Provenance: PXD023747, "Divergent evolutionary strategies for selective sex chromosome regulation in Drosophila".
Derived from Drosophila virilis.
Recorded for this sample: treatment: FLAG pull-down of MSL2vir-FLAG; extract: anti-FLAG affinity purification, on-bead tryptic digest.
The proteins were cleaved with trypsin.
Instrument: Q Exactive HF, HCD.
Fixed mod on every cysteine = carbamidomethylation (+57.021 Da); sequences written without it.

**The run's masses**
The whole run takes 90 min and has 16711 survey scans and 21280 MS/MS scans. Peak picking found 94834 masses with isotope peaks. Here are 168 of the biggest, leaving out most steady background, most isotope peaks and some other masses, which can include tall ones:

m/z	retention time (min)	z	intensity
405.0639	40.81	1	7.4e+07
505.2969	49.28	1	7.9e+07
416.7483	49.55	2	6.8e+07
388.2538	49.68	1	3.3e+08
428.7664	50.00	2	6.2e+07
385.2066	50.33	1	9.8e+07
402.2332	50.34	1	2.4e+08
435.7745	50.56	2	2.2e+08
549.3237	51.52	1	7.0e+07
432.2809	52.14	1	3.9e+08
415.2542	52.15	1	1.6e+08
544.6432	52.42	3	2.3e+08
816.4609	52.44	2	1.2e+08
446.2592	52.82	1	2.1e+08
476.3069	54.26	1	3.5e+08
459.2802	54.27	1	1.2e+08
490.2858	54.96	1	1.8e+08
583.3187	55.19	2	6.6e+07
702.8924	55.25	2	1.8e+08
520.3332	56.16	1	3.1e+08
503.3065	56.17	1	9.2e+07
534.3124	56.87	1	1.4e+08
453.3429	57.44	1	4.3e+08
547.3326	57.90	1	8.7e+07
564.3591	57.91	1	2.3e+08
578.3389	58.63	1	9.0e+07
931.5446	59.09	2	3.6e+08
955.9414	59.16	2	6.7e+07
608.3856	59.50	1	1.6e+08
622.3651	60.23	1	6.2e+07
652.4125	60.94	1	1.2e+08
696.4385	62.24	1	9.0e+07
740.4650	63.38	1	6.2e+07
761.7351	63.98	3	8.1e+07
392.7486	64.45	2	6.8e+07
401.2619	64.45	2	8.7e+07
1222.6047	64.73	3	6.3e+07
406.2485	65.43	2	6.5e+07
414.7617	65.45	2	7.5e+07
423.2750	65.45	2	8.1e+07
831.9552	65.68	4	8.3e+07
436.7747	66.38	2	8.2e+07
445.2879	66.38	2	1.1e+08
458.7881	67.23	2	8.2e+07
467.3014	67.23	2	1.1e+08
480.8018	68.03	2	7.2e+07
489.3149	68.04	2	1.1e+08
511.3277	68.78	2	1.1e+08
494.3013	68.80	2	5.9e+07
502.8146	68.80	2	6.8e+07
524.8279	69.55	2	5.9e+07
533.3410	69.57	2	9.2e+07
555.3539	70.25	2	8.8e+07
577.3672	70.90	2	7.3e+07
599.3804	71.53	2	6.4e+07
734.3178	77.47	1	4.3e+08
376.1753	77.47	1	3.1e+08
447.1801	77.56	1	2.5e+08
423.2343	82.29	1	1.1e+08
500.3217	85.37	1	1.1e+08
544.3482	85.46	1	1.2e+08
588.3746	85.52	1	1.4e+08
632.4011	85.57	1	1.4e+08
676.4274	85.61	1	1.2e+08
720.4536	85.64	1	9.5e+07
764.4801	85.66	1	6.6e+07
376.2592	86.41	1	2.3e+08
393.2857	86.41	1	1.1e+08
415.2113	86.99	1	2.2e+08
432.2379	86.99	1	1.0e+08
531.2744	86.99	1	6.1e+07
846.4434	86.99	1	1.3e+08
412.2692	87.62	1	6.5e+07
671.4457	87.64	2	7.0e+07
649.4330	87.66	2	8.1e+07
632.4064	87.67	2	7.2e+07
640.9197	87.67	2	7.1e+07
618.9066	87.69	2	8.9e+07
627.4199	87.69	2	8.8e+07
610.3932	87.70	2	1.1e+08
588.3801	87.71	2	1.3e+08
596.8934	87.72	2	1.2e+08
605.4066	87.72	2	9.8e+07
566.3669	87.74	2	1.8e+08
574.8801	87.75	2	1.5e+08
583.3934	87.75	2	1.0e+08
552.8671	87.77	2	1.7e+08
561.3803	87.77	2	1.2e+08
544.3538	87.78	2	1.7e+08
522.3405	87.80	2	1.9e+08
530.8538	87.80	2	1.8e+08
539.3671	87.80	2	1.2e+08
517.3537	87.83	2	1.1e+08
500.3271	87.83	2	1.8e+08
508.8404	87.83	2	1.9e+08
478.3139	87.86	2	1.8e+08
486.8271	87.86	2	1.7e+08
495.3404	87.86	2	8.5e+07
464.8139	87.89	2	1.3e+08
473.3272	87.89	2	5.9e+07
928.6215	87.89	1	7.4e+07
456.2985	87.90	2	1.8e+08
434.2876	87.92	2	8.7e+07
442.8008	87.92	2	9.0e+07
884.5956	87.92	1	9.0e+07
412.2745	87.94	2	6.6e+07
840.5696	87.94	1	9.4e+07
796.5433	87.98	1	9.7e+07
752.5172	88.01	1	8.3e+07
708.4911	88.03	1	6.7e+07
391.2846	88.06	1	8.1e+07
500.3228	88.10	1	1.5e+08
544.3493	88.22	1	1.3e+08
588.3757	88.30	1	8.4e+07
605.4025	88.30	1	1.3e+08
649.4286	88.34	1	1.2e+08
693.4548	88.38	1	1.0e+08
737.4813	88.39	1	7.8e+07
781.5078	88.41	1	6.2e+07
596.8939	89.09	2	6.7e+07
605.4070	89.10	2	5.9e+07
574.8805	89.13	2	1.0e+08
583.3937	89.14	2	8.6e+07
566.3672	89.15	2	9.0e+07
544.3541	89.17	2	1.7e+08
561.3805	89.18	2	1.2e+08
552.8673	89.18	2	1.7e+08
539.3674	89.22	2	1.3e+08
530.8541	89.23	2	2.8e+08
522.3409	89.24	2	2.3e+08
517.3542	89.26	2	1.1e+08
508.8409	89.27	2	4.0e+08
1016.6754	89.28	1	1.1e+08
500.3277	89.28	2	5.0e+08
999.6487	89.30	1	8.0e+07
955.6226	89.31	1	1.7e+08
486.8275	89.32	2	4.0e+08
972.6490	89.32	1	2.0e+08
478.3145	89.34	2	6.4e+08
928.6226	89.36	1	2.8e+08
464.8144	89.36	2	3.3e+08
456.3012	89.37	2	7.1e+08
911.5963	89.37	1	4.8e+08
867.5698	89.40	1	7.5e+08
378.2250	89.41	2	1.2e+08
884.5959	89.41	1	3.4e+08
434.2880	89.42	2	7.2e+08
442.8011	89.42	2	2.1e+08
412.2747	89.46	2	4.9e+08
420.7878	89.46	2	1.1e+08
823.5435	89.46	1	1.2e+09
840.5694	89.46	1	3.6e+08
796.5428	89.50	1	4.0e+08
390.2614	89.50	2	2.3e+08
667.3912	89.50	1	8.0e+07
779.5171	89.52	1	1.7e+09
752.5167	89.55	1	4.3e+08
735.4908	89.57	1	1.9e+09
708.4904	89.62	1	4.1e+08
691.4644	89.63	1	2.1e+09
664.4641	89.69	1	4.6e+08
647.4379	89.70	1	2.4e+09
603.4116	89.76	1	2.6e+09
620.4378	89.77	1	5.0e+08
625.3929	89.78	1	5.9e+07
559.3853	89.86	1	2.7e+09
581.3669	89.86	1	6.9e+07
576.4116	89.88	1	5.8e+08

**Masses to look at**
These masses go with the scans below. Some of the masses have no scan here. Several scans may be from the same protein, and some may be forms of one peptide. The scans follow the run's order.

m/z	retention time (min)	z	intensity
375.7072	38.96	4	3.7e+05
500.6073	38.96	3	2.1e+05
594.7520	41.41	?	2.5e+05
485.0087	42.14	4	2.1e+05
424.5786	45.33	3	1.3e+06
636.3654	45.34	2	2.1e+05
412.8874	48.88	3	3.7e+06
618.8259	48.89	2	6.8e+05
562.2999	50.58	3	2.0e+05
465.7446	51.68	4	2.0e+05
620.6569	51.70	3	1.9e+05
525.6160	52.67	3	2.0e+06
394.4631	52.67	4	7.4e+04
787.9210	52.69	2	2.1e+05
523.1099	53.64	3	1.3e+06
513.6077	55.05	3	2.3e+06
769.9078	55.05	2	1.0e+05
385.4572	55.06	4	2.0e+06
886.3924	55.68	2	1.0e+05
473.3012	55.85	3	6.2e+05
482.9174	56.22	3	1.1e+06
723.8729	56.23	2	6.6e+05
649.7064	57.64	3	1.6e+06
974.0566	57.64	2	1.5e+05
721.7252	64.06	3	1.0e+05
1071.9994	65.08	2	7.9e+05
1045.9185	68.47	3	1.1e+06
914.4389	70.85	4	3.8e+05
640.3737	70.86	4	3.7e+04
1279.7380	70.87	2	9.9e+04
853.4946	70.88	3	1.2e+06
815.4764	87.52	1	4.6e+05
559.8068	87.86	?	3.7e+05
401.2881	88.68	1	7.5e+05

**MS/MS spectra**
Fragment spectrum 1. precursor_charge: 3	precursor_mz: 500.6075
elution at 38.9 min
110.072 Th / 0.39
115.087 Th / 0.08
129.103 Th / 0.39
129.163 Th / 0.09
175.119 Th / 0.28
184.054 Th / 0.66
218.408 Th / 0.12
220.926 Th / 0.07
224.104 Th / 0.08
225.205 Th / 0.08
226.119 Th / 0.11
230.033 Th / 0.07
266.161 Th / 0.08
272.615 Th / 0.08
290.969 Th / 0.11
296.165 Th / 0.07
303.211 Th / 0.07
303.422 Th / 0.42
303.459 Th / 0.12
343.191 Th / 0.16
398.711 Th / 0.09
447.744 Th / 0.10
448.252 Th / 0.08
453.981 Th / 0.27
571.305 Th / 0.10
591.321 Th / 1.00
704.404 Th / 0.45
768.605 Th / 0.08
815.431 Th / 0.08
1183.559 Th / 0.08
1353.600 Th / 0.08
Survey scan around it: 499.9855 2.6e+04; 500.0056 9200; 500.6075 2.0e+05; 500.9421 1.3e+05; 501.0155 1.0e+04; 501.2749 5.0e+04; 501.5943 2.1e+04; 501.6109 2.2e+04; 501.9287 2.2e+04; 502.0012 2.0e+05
Peptide candidates:
* HKFASPQLGSGSKR (very likely, 90%)
Peak annotations:
mz,ion
591.321,y6
704.404,y7
110.072,Imm-H
175.119,y1
226.119,internal PQ
571.305,b5
398.711,b7++
266.161,b2
815.431,y8-NH3
303.211,y2
296.165,y6++

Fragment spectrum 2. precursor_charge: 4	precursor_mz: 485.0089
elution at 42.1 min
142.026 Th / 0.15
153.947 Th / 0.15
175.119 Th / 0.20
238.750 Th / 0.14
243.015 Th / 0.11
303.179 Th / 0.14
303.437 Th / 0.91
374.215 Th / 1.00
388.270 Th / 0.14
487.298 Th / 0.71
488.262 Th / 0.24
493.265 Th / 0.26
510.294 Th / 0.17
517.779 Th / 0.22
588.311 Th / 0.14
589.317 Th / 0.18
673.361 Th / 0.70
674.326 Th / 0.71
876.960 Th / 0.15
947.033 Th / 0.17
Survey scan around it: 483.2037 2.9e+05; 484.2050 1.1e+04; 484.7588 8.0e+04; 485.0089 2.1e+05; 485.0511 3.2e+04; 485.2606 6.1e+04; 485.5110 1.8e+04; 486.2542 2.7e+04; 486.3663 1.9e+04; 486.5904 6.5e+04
Peptide candidates:
* RQAHKINDAASAGELAQR with an M+1 precursor (very likely, 90%)
Peak annotations:
mz,ion
374.215,y3
487.298,y4
673.361,y6
493.265,b4
517.779,b9++
175.119,y1
303.179,y2

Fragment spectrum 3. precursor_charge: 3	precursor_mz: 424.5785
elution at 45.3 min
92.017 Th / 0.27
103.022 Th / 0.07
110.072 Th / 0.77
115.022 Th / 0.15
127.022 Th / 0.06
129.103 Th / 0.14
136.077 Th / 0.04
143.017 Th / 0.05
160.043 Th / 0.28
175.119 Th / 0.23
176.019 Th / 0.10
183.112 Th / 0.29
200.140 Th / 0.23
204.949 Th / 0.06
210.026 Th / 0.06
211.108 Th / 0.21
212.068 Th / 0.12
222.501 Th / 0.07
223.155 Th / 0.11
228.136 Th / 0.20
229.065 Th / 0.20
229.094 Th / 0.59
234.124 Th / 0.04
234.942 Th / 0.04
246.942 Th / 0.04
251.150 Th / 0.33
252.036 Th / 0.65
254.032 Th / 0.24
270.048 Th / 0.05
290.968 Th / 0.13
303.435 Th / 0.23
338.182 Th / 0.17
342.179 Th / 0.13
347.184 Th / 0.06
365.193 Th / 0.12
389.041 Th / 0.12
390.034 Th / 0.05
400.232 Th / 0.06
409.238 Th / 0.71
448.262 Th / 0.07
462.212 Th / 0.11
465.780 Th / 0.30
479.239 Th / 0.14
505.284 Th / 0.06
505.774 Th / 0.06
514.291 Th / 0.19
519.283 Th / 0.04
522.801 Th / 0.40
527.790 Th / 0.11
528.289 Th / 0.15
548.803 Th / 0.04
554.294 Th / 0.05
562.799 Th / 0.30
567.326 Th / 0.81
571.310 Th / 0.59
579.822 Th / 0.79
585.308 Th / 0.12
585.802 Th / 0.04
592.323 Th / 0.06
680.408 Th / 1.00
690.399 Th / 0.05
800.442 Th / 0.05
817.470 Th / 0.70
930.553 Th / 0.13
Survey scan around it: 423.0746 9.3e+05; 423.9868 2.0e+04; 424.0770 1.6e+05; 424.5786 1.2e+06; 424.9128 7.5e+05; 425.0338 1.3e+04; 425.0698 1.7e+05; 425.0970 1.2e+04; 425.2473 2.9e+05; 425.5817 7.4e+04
Peptide candidates:
* LNNLHLTKYR (near certain, 99%)
Peak annotations:
mz,ion
680.408,y5
567.326,y4
579.822,y9++
110.072,Imm-H
409.238,y6++
817.470,y6
229.094,internal NN
571.310,y9-NH3++
522.801,y8++
251.150,internal LH
465.780,y7++
200.140,a2
175.119,y1
211.108,b2-NH3
228.136,b2
514.291,y8-NH3++
338.182,y2
479.239,internal NNLH
342.179,b3
930.553,y7
365.193,internal NLH
223.155,internal LH-CO
592.323,b5
400.232,y6-H2O++
800.442,y6-NH3
136.077,Imm-Y

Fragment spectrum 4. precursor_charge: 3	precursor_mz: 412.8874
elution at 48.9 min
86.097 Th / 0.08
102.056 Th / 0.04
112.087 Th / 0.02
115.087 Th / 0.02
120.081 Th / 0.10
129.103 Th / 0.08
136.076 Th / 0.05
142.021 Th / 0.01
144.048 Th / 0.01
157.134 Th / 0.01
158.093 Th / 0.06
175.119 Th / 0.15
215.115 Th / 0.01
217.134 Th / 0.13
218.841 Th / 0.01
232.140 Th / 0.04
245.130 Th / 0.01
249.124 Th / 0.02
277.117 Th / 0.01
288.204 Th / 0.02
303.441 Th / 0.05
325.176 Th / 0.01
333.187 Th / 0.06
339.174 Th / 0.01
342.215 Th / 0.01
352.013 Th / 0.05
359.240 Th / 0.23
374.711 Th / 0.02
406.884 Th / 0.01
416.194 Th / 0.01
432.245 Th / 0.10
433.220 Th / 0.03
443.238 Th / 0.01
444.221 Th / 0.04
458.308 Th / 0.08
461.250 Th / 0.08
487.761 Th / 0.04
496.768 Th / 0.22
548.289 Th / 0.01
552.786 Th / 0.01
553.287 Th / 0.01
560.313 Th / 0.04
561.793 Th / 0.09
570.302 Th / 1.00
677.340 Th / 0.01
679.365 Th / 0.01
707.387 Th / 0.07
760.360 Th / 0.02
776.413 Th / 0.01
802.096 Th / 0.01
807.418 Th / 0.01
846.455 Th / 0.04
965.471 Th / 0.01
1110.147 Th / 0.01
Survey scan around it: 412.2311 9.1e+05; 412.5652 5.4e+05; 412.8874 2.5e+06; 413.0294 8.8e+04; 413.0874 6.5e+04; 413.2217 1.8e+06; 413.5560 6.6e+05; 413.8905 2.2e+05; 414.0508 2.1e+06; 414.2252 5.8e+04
Peptide candidates:
* PFERFVQTGR (near certain, 99%)
Peak annotations:
mz,ion
570.302,y9++
496.768,y8++
175.119,y1
217.134,a2
432.245,y7++
120.081,Imm-F
561.793,y9-NH3++
461.250,y4
707.387,y6
333.187,y3
158.093,y1-NH3
102.056,Imm-E
487.761,y8-H2O++
560.313,y5
232.140,y2
444.221,y4-NH3
846.455,y7-NH3
433.220,internal FER
249.124,internal FE-CO
112.087,Imm-R-NH3
277.117,internal FE
443.238,y4-H2O
339.174,b5++
245.130,b2
776.413,b6
677.340,b5
215.115,y2-NH3
406.884,prec-H2O+++

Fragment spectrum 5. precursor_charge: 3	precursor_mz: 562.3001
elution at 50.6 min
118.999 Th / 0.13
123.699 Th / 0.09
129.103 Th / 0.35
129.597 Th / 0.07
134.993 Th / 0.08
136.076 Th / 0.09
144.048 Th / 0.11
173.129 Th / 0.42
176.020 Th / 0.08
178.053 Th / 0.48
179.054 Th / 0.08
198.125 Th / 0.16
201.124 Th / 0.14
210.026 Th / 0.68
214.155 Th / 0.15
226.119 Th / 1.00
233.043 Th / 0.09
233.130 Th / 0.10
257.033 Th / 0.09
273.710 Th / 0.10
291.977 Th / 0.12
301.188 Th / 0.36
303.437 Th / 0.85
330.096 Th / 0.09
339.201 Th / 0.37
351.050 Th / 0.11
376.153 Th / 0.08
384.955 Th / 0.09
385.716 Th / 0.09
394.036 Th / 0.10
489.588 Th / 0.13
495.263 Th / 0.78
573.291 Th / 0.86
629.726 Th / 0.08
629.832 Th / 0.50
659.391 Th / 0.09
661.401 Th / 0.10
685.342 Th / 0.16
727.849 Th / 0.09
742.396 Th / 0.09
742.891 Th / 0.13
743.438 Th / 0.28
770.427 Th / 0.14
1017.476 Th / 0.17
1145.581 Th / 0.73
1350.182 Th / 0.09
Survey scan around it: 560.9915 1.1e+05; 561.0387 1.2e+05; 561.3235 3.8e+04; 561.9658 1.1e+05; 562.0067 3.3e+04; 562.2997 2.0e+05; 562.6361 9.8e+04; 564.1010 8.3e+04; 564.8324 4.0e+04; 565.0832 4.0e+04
Peptide candidates:
* LSPQLPYDANRQPGK with an M+1 precursor (very likely, 90%)
Peak annotations:
mz,ion
573.291,y10++
495.263,y13+++
1145.581,y10
629.832,y11++
173.129,a2
339.201,internal PQL
301.188,y3
129.103,y1-H2O
685.342,y12-NH3++
770.427,y7
201.124,b2
742.891,y13++ M+1
742.396,y13++
136.076,Imm-Y
385.716,y7++
376.153,internal PYD

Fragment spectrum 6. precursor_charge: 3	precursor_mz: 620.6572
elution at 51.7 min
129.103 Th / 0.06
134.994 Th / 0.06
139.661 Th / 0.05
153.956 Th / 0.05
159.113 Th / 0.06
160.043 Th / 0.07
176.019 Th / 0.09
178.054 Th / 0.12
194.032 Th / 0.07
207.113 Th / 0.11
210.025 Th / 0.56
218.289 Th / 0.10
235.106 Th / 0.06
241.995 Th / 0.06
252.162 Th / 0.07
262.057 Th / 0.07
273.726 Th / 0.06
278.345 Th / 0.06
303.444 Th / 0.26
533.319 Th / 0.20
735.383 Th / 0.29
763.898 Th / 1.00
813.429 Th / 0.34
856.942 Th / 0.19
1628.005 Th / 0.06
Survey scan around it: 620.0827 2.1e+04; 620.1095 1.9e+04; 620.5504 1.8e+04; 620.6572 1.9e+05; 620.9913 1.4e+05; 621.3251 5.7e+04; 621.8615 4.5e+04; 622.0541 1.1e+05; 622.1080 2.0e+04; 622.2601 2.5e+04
Peptide candidates:
* FSVGGMTDVAEIKGHRR (very likely, 90%)
Peak annotations:
mz,ion
763.898,y14++
813.429,y15++
735.383,y13++
533.319,y9++
856.942,y16++
207.113,a2
235.106,b2

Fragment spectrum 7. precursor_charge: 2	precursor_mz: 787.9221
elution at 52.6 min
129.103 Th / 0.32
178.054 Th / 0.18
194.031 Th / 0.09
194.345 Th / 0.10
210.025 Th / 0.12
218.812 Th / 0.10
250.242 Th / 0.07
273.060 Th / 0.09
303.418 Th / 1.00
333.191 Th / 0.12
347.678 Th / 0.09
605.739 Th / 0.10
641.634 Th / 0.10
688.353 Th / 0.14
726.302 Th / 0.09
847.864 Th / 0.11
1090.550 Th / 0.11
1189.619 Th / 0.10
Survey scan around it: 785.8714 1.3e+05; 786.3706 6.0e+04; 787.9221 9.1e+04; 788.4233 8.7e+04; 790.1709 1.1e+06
Peptide candidates:
* KAWVDSDLKAQWK (very likely, 90%)
Peak annotations:
mz,ion
129.103,y1-H2O
688.353,y11++
333.191,y2
1090.550,y9
1189.619,y10

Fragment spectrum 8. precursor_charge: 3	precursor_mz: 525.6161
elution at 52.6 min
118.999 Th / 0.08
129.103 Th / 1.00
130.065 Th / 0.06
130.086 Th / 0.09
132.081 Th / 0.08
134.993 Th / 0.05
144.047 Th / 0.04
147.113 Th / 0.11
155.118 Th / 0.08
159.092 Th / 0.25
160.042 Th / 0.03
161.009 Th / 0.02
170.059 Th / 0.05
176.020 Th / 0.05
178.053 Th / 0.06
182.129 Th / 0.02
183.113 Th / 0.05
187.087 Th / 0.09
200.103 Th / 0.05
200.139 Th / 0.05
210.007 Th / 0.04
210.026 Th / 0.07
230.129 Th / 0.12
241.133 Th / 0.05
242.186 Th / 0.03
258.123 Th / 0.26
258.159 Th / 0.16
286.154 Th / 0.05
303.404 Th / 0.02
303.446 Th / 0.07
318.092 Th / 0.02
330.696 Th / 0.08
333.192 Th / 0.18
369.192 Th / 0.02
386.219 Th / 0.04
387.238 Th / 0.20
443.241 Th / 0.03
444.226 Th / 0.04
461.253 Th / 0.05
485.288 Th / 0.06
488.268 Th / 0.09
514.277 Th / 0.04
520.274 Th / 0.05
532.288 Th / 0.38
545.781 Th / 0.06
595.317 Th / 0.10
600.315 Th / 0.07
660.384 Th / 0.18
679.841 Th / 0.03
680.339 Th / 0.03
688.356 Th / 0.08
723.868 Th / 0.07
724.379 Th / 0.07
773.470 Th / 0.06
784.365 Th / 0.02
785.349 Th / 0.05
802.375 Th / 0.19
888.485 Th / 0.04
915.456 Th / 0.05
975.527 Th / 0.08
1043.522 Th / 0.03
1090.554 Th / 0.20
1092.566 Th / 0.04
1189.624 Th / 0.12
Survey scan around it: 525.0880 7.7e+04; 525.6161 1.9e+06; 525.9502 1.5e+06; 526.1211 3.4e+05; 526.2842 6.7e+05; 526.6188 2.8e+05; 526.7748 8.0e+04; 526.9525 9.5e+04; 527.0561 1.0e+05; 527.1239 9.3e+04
The same neutral mass as scan 7, in a different charge state and at about the same time. The peaks in common include scan 7's y2, y9, y10 and y11++.
Peptide candidates:
* KAWVDSDLKAQWK (near certain, 99%)
Peak annotations:
mz,ion
129.103,y1-H2O
532.288,y4
258.123,internal AW
159.092,Imm-W
1090.554,y9
387.238,y6++
802.375,b7
660.384,y5
333.192,y2
258.159,internal WV-CO
230.129,internal AW-CO
1189.624,y10
147.113,y1
595.317,y10++
488.268,y8++
130.086,y1-NH3
330.696,y5++
688.356,y11++
975.527,y8
723.868,y12++
600.315,b5
545.781,y9++
485.288,b4
773.470,y6
915.456,b8
183.113,b2-NH3
200.103,internal AQ
461.253,y3
286.154,internal WV
785.349,b7-NH3
200.139,b2
444.226,y3-NH3
514.277,y4-H2O
386.219,b3
680.339,y11-NH3++ M+1
443.241,y3-H2O
679.841,y11-NH3++
242.186,internal LK
318.092,internal DSD
369.192,b3-NH3
182.129,b2-H2O
784.365,b7-H2O

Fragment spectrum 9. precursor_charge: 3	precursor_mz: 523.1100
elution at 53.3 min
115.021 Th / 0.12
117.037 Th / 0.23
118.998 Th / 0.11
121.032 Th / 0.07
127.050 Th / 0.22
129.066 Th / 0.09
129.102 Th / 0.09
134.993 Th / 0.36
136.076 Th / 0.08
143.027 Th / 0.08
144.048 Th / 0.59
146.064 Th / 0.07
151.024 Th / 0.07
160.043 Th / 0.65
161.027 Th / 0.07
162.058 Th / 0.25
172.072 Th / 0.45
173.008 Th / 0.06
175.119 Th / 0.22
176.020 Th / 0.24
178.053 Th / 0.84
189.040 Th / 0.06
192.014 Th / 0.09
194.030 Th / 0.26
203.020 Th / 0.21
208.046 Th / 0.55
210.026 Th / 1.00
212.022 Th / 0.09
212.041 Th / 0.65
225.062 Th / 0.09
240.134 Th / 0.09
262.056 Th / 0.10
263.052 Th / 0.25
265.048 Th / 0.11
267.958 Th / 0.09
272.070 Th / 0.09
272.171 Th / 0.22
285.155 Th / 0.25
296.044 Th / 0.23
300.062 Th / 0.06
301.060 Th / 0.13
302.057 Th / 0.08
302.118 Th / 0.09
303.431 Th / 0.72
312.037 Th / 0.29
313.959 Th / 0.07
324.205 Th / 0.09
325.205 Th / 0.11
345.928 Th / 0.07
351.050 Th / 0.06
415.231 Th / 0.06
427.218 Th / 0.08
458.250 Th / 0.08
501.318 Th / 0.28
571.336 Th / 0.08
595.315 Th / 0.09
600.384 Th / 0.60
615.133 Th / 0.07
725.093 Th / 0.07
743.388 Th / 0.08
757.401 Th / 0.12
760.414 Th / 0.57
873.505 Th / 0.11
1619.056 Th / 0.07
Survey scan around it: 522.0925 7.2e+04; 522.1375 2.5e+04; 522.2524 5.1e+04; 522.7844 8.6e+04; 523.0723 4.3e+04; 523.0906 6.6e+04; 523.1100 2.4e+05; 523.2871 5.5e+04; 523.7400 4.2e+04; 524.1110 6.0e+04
Peptide candidates: none found

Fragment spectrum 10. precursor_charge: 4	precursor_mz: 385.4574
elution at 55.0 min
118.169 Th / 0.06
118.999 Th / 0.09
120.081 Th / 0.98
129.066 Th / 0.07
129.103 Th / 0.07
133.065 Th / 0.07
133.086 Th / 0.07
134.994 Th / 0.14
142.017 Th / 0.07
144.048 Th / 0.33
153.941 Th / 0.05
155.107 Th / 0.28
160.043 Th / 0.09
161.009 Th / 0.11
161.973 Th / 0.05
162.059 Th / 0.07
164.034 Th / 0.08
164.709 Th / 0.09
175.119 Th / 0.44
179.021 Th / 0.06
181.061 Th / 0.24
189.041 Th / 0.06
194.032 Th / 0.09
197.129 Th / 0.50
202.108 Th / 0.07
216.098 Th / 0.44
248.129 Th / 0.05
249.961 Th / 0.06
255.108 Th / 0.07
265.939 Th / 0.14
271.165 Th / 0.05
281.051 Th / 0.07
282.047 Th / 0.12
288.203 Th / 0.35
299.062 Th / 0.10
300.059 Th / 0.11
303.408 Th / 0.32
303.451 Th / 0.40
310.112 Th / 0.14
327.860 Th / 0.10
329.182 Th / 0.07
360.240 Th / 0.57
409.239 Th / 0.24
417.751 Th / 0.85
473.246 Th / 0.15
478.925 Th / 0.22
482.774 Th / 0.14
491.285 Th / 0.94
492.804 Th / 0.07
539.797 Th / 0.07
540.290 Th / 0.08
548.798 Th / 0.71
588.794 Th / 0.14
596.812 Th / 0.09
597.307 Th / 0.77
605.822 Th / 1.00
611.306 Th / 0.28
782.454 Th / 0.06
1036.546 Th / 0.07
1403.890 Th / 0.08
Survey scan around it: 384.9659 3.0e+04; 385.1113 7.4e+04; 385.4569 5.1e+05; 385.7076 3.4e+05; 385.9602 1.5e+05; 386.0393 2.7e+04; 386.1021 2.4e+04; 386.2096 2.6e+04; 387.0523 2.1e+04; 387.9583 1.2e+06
Peptide candidates:
* SQLNDFDRFKLR (near certain, 99%)
Peak annotations:
mz,ion
605.822,y9++
120.081,Imm-F
491.285,y7++
417.751,y6++
597.307,y9-NH3++
548.798,y8++
360.240,y5++
216.098,b2
175.119,y1
288.203,y2
409.239,y6-NH3++
482.774,y7-NH3++
327.860,y7+++
596.812,y9-H2O++
540.290,y8-NH3++
539.797,y8-H2O++
329.182,b3

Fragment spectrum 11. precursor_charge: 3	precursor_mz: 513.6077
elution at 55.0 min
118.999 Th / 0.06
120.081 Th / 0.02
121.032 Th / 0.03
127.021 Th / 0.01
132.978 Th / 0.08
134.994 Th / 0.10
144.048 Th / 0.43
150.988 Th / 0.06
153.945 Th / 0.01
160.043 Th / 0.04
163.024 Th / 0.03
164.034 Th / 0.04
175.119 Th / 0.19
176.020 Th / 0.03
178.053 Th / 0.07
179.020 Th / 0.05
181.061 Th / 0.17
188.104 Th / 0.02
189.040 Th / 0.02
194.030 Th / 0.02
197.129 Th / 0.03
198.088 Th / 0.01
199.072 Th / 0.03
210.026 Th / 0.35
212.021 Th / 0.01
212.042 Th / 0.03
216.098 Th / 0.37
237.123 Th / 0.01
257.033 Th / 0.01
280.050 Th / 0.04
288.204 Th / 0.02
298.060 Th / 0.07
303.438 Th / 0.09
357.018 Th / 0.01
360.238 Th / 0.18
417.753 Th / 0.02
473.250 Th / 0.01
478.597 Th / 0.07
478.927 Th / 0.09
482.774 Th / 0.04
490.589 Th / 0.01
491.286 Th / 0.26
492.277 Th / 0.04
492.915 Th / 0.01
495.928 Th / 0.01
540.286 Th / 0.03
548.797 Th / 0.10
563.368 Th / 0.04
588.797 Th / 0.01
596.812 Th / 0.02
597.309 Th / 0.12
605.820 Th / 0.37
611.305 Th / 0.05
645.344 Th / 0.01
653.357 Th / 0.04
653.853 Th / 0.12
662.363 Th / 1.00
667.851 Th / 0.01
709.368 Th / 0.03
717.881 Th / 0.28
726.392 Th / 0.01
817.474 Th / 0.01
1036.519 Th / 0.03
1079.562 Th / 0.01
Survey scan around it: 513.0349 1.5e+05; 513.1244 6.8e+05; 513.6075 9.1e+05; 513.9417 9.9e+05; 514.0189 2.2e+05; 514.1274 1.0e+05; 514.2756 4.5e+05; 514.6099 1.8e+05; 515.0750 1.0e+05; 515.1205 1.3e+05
Same neutral mass as scan 10, in a different charge state and at about the same time. The peaks in common include that scan's b2, y1, y2, y5++, y6++, y7++, y8++ and y9++.
Peptide candidates:
* SQLNDFDRFKLR (near certain, 99%)
Peak annotations:
mz,ion
662.363,y10++
605.820,y9++
216.098,b2
717.881,y11-NH3++
491.286,y7++
175.119,y1
360.238,y5++
653.853,y10-NH3++
597.309,y9-NH3++
548.797,y8++
482.774,y7-NH3++
563.368,y4
653.357,y10-H2O++
540.286,y8-NH3++
199.072,b2-NH3
188.104,a2
417.753,y6++
596.812,y9-H2O++
120.081,Imm-F
288.204,y2
726.392,y11++
198.088,b2-H2O
817.474,y6-NH3
1079.562,y8-NH3

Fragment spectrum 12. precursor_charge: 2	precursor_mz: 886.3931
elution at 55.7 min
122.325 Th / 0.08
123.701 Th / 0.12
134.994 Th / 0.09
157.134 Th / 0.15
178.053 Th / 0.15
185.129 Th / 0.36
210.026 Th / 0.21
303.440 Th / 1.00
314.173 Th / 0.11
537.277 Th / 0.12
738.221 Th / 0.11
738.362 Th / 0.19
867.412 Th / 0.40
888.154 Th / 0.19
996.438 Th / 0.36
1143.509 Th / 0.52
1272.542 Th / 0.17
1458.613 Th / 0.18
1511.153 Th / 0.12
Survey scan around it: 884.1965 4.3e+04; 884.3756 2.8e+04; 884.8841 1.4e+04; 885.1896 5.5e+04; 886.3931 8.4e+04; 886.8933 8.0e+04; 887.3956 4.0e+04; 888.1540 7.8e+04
Peptide candidates:
* IAEADEFEESNFGTGR (near certain, 99%)
Peak annotations:
mz,ion
1143.509,y10
867.412,y8
185.129,b2
996.438,y9
738.362,y7
1458.613,y13
1272.542,y11
157.134,a2
537.277,y5
314.173,b3

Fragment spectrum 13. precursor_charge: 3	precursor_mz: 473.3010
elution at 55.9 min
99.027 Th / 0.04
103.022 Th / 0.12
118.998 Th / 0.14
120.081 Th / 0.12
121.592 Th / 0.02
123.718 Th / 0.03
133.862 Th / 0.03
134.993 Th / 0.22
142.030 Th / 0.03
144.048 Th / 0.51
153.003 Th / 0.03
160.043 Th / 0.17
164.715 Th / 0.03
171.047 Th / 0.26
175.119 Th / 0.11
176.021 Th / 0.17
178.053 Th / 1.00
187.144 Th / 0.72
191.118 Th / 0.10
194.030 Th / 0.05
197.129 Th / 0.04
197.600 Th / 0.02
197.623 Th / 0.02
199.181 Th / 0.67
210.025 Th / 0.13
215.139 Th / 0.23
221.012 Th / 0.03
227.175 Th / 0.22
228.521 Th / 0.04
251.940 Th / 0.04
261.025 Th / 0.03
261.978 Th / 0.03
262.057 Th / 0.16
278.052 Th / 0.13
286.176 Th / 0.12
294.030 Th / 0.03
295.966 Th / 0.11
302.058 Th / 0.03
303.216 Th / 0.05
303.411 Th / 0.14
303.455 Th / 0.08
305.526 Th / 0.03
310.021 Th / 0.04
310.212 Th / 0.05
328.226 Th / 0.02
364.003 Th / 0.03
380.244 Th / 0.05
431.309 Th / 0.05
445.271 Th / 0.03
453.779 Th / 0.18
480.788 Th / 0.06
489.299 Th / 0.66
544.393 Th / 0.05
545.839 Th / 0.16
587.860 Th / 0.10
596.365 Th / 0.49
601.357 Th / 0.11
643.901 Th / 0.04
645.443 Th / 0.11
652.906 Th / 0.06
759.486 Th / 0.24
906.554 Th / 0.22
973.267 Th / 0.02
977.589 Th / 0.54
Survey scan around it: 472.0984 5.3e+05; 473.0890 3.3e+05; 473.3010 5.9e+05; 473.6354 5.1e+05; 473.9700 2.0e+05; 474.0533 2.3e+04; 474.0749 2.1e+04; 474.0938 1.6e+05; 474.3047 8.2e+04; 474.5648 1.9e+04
Peptide candidates:
* LLTIAFNTLKKR (near certain, 99%)
Peak annotations:
mz,ion
187.144,internal LT-CO
199.181,a2
489.299,y8++
977.589,y8
596.365,y10++
759.486,y6
215.139,internal LT
227.175,b2
906.554,y7
453.779,y7++
545.839,y9++
286.176,internal TIA
120.081,Imm-F
645.443,y5
175.119,y1
652.906,y11++
480.788,y8-NH3++
431.309,y3
303.216,y2
310.212,b3-H2O
544.393,y4
380.244,y6++
197.129,internal LT-H2O
643.901,y11-H2O++
445.271,y7-NH3++
328.226,b3

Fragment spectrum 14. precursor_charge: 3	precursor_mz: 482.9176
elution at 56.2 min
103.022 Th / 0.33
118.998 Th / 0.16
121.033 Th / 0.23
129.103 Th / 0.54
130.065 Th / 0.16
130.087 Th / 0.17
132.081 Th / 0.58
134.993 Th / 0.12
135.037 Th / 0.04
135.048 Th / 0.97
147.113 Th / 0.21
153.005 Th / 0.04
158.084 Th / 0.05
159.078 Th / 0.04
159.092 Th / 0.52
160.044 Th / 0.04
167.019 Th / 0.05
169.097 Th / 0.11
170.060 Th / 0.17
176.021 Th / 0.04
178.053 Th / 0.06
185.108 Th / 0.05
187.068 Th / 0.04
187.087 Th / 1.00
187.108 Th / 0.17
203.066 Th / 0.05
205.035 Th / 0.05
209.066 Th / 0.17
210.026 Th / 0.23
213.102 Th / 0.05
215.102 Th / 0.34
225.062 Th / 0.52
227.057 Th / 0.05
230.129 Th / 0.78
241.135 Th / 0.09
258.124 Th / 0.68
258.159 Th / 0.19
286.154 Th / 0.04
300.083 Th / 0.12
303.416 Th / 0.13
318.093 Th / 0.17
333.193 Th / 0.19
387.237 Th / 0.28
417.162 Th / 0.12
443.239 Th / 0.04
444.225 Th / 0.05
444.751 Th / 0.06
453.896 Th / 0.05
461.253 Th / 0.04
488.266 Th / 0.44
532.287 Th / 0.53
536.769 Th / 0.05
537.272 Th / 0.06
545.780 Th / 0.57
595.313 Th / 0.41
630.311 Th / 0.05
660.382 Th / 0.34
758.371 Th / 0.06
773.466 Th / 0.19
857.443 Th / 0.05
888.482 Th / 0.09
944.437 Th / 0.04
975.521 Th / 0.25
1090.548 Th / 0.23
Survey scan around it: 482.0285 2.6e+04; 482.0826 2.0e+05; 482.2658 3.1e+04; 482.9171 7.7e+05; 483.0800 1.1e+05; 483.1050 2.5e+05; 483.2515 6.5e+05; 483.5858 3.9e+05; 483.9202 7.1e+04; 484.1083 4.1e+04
Relative to scan 8, the neutral mass is about 128.10 Da lighter. Shared peaks include scan 8's y5, y6, y6++, y8, y8++, y9, y9++ and y10++. Moved by the same mass: scan 8's b3 to 258.124 (b2 here).
Peptide candidates:
* AWVDSDLKAQWK (near certain, 99%)
Peak annotations:
mz,ion
230.129,a2
258.124,b2
545.780,y9++
129.103,y1-H2O
532.287,y4
159.092,Imm-W
488.266,y8++
595.313,y10++
215.102,internal VD
660.382,y5
387.237,y6++
975.521,y8
1090.548,y9
147.113,y1
333.193,y2
773.466,y6
258.159,internal WV-CO
187.108,internal VD-CO
130.087,y1-NH3
318.093,internal DSD
417.162,internal VDSD
300.083,internal DSD-H2O
444.751,y7++
537.272,y9-NH3++
203.066,internal DS
536.769,y9-H2O++
444.225,y3-NH3
461.253,y3
443.239,y3-H2O
286.154,internal WV

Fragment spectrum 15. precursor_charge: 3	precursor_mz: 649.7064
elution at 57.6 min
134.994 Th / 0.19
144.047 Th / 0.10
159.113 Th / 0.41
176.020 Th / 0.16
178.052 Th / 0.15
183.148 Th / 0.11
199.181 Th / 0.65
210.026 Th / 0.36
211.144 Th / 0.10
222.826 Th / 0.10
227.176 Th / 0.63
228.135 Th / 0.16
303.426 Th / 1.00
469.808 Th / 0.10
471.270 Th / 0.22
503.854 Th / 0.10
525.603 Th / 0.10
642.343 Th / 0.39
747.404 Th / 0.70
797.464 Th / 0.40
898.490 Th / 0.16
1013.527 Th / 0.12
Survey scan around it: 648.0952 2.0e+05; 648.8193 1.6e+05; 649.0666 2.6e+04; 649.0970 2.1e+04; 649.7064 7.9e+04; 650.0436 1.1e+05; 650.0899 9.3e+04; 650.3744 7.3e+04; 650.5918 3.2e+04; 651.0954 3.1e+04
Peptide candidates:
* LLINPLAAQDTPKTPAQR (very likely, 90%)
Peak annotations:
mz,ion
747.404,y14++
199.181,a2
227.176,b2
797.464,y7
642.343,y12++
471.270,y4
228.135,internal IN
1013.527,y9
183.148,internal PL-CO
211.144,internal PL

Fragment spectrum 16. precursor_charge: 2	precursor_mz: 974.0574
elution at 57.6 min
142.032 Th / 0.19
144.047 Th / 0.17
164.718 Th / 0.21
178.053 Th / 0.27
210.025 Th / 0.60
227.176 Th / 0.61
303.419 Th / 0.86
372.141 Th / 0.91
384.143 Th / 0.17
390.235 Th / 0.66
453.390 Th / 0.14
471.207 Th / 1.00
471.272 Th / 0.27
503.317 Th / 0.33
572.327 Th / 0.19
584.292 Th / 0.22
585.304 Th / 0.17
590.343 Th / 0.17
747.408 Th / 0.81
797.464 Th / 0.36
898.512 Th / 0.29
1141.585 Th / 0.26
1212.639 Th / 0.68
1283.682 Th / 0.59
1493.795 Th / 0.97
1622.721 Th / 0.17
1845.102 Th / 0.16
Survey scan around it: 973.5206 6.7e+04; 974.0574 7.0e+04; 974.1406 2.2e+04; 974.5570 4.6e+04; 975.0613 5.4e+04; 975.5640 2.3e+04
The same neutral mass as scan 15, in a different charge state and at about the same time. The peaks in common include that scan's b2, y4, y7 and y14++.
Peptide candidates:
* LLINPLAAQDTPKTPAQR (very likely, 90%)
Peak annotations:
mz,ion
1493.795,y14
747.408,y14++
1212.639,y11
227.176,b2
1283.682,y12
797.464,y7
898.512,y8
471.272,y4
1141.585,y10

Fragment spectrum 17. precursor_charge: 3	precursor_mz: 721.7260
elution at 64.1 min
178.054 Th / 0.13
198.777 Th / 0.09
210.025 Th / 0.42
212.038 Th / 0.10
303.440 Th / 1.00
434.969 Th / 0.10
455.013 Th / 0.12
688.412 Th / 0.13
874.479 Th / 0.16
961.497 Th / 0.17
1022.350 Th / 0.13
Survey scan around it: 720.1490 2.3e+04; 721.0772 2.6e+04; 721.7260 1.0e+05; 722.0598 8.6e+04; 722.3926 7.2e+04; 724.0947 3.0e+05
Peptide candidates:
* KLLHVFETYASGEFPLGVR (toss-up, 60%)
Peak annotations:
mz,ion
961.497,y9
874.479,y8
688.412,y6

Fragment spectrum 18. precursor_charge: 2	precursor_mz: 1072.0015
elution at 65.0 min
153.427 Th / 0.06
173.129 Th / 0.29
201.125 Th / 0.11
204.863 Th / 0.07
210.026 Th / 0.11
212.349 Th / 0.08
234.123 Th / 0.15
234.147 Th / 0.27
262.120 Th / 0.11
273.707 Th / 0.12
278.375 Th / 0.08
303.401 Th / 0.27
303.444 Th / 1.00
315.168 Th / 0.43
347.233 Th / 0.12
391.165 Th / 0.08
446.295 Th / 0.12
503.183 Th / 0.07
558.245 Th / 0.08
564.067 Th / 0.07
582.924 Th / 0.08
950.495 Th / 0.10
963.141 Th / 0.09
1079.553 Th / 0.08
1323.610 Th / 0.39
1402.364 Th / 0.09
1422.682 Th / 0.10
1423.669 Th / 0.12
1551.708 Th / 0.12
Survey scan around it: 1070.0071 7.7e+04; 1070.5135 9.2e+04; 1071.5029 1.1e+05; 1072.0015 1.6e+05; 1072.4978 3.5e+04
Peptide candidates:
* SINFEEVDEENFDQVISK with an M+1 precursor (near certain, 99%)
Peak annotations:
mz,ion
315.168,b3
1323.610,y11
173.129,a2
234.147,y2
234.123,internal NF-CO
347.233,y3
446.295,y4
1551.708,y13
262.120,internal NF
201.125,b2
1422.682,y12
950.495,y8
1079.553,y9
391.165,internal NFE

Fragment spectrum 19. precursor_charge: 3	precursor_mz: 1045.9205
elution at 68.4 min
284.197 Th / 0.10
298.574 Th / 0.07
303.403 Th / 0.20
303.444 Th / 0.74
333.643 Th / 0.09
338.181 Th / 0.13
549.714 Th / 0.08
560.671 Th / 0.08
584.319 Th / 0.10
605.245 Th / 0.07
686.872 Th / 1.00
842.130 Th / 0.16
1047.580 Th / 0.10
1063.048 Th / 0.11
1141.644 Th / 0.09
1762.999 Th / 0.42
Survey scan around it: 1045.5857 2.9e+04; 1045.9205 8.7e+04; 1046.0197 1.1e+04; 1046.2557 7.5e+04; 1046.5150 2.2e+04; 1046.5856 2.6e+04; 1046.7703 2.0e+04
Peptide candidates:
* LVAIVDVIDQNRVLVDGPLTGVPRQEYR with an M+1 precursor (toss-up, 60%)
Peak annotations:
mz,ion
686.872,y12++
1762.999,b16
338.181,y2
284.197,b3

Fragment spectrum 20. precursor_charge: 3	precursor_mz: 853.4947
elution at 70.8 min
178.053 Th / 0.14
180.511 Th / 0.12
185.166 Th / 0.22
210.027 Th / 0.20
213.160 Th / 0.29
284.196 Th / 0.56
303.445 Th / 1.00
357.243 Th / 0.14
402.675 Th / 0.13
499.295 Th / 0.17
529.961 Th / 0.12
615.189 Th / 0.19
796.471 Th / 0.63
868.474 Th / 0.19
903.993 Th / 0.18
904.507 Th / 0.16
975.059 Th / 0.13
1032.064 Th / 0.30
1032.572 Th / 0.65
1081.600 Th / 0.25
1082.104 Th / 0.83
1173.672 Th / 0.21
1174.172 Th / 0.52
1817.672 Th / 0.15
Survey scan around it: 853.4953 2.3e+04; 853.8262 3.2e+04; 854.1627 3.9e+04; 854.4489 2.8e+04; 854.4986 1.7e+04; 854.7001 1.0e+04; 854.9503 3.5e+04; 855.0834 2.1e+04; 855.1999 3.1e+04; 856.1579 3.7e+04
Peptide candidates:
* LVAIVDVIDQNRVLVDGPLTGVPR (very likely, 90%)
Peak annotations:
mz,ion
1032.572,y19++ M+1
796.471,y8
284.196,b3
1174.172,y22++ M+1
1032.064,y19++
213.160,b2
1081.600,y20++
185.166,a2
1173.672,y22++
868.474,y16++

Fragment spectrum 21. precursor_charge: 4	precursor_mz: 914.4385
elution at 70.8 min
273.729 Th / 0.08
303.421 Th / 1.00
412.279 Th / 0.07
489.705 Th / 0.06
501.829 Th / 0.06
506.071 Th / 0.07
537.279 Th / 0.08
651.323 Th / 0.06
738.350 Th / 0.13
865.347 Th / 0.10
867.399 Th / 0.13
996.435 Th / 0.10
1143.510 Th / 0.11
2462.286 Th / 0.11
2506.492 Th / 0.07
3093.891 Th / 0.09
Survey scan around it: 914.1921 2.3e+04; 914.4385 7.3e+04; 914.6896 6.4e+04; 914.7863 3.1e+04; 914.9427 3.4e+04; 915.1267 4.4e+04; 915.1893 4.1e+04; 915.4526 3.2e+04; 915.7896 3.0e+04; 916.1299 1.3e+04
Peptide candidates:
* NMPKPEGTTLSELVEQKIAEADEFEESNFGTGR with an M+1 precursor (toss-up, 55%)
Peak annotations:
mz,ion
867.399,y8
738.350,y7
1143.510,y10
996.435,y9
537.279,y5
651.323,y6

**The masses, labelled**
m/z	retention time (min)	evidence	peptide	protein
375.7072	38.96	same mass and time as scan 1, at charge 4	HKFASPQLGSGSKR	Ribosomal RNA processing protein 1 homolog (B4M977)
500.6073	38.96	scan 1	HKFASPQLGSGSKR	Ribosomal RNA processing protein 1 homolog (B4M977)
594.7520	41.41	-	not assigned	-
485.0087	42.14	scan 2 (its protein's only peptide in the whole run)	RQAHKINDAASAGELAQR with an M+1 precursor	Lon protease homolog, mitochondrial (A0A0Q9WV49) (rests on one peptide)
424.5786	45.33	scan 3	LNNLHLTKYR	RpL14
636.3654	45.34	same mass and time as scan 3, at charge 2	LNNLHLTKYR	RpL14
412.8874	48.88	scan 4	PFERFVQTGR	RpL14
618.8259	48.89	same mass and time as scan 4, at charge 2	PFERFVQTGR	RpL14
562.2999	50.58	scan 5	LSPQLPYDANRQPGK with an M+1 precursor	Ribosomal RNA processing protein 1 homolog (B4M977)
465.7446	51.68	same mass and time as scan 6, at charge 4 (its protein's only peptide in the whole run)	FSVGGMTDVAEIKGHRR	Lon protease homolog, mitochondrial (A0A0Q9WV49) (rests on one peptide)
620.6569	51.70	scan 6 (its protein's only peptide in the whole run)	FSVGGMTDVAEIKGHRR	Lon protease homolog, mitochondrial (A0A0Q9WV49) (rests on one peptide)
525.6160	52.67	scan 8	KAWVDSDLKAQWK	RpL14
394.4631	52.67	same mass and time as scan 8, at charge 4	KAWVDSDLKAQWK	RpL14
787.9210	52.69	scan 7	KAWVDSDLKAQWK	RpL14
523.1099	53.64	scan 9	not assigned	-
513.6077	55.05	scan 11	SQLNDFDRFKLR	RpL14
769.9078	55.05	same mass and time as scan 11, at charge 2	SQLNDFDRFKLR	RpL14
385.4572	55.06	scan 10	SQLNDFDRFKLR	RpL14
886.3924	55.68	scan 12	IAEADEFEESNFGTGR	Ribosomal RNA processing protein 1 homolog (B4M977)
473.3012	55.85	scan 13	LLTIAFNTLKKR	RpL14
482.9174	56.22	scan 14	AWVDSDLKAQWK	RpL14
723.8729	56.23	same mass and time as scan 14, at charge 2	AWVDSDLKAQWK	RpL14
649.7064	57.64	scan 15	LLINPLAAQDTPKTPAQR	Ribosomal RNA processing protein 1 homolog (B4M977)
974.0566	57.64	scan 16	LLINPLAAQDTPKTPAQR	Ribosomal RNA processing protein 1 homolog (B4M977)
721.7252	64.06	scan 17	KLLHVFETYASGEFPLGVR (uncertain)	Ribosomal RNA processing protein 1 homolog (B4M977), if the peptide is right
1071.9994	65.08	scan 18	SINFEEVDEENFDQVISK with an M+1 precursor	Ribosomal RNA processing protein 1 homolog (B4M977)
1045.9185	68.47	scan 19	LVAIVDVIDQNRVLVDGPLTGVPRQEYR with an M+1 precursor (uncertain)	RpL14, if the peptide is right
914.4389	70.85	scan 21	NMPKPEGTTLSELVEQKIAEADEFEESNFGTGR with an M+1 precursor (uncertain)	Ribosomal RNA processing protein 1 homolog (B4M977), if the peptide is right
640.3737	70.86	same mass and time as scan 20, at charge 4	LVAIVDVIDQNRVLVDGPLTGVPR	RpL14
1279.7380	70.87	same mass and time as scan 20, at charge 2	LVAIVDVIDQNRVLVDGPLTGVPR	RpL14
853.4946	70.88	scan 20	LVAIVDVIDQNRVLVDGPLTGVPR	RpL14
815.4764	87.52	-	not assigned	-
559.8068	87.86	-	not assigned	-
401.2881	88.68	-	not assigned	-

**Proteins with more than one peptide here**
- Scans 1, 5, 12, 15, 16 and 18: 5 peptides of Ribosomal RNA processing protein 1 homolog (Dvir\GJ18264, B4M977). These scans cover residues 389-404, 420-437, 587-618 and 640-654 of its 681 residues. Scans 17 and 21 may belong here too.
- Scans 2 and 6: 2 peptides of Lon protease homolog, mitochondrial (Dvir\GJ11872, A0A0Q9WV49). These scans cover residues 249-266 and 597-613 of its 1032 residues.
- Scans 3, 4, 7, 8, 10, 11, 13, 14 and 20: 7 peptides of Large ribosomal subunit protein eL14 (RpL14, Q95ZE8). These scans cover residues 2-11, 24-47, 52-61, 75-87, 102-113 and 122-133 of its 160 residues. Scan 19 may belong here too.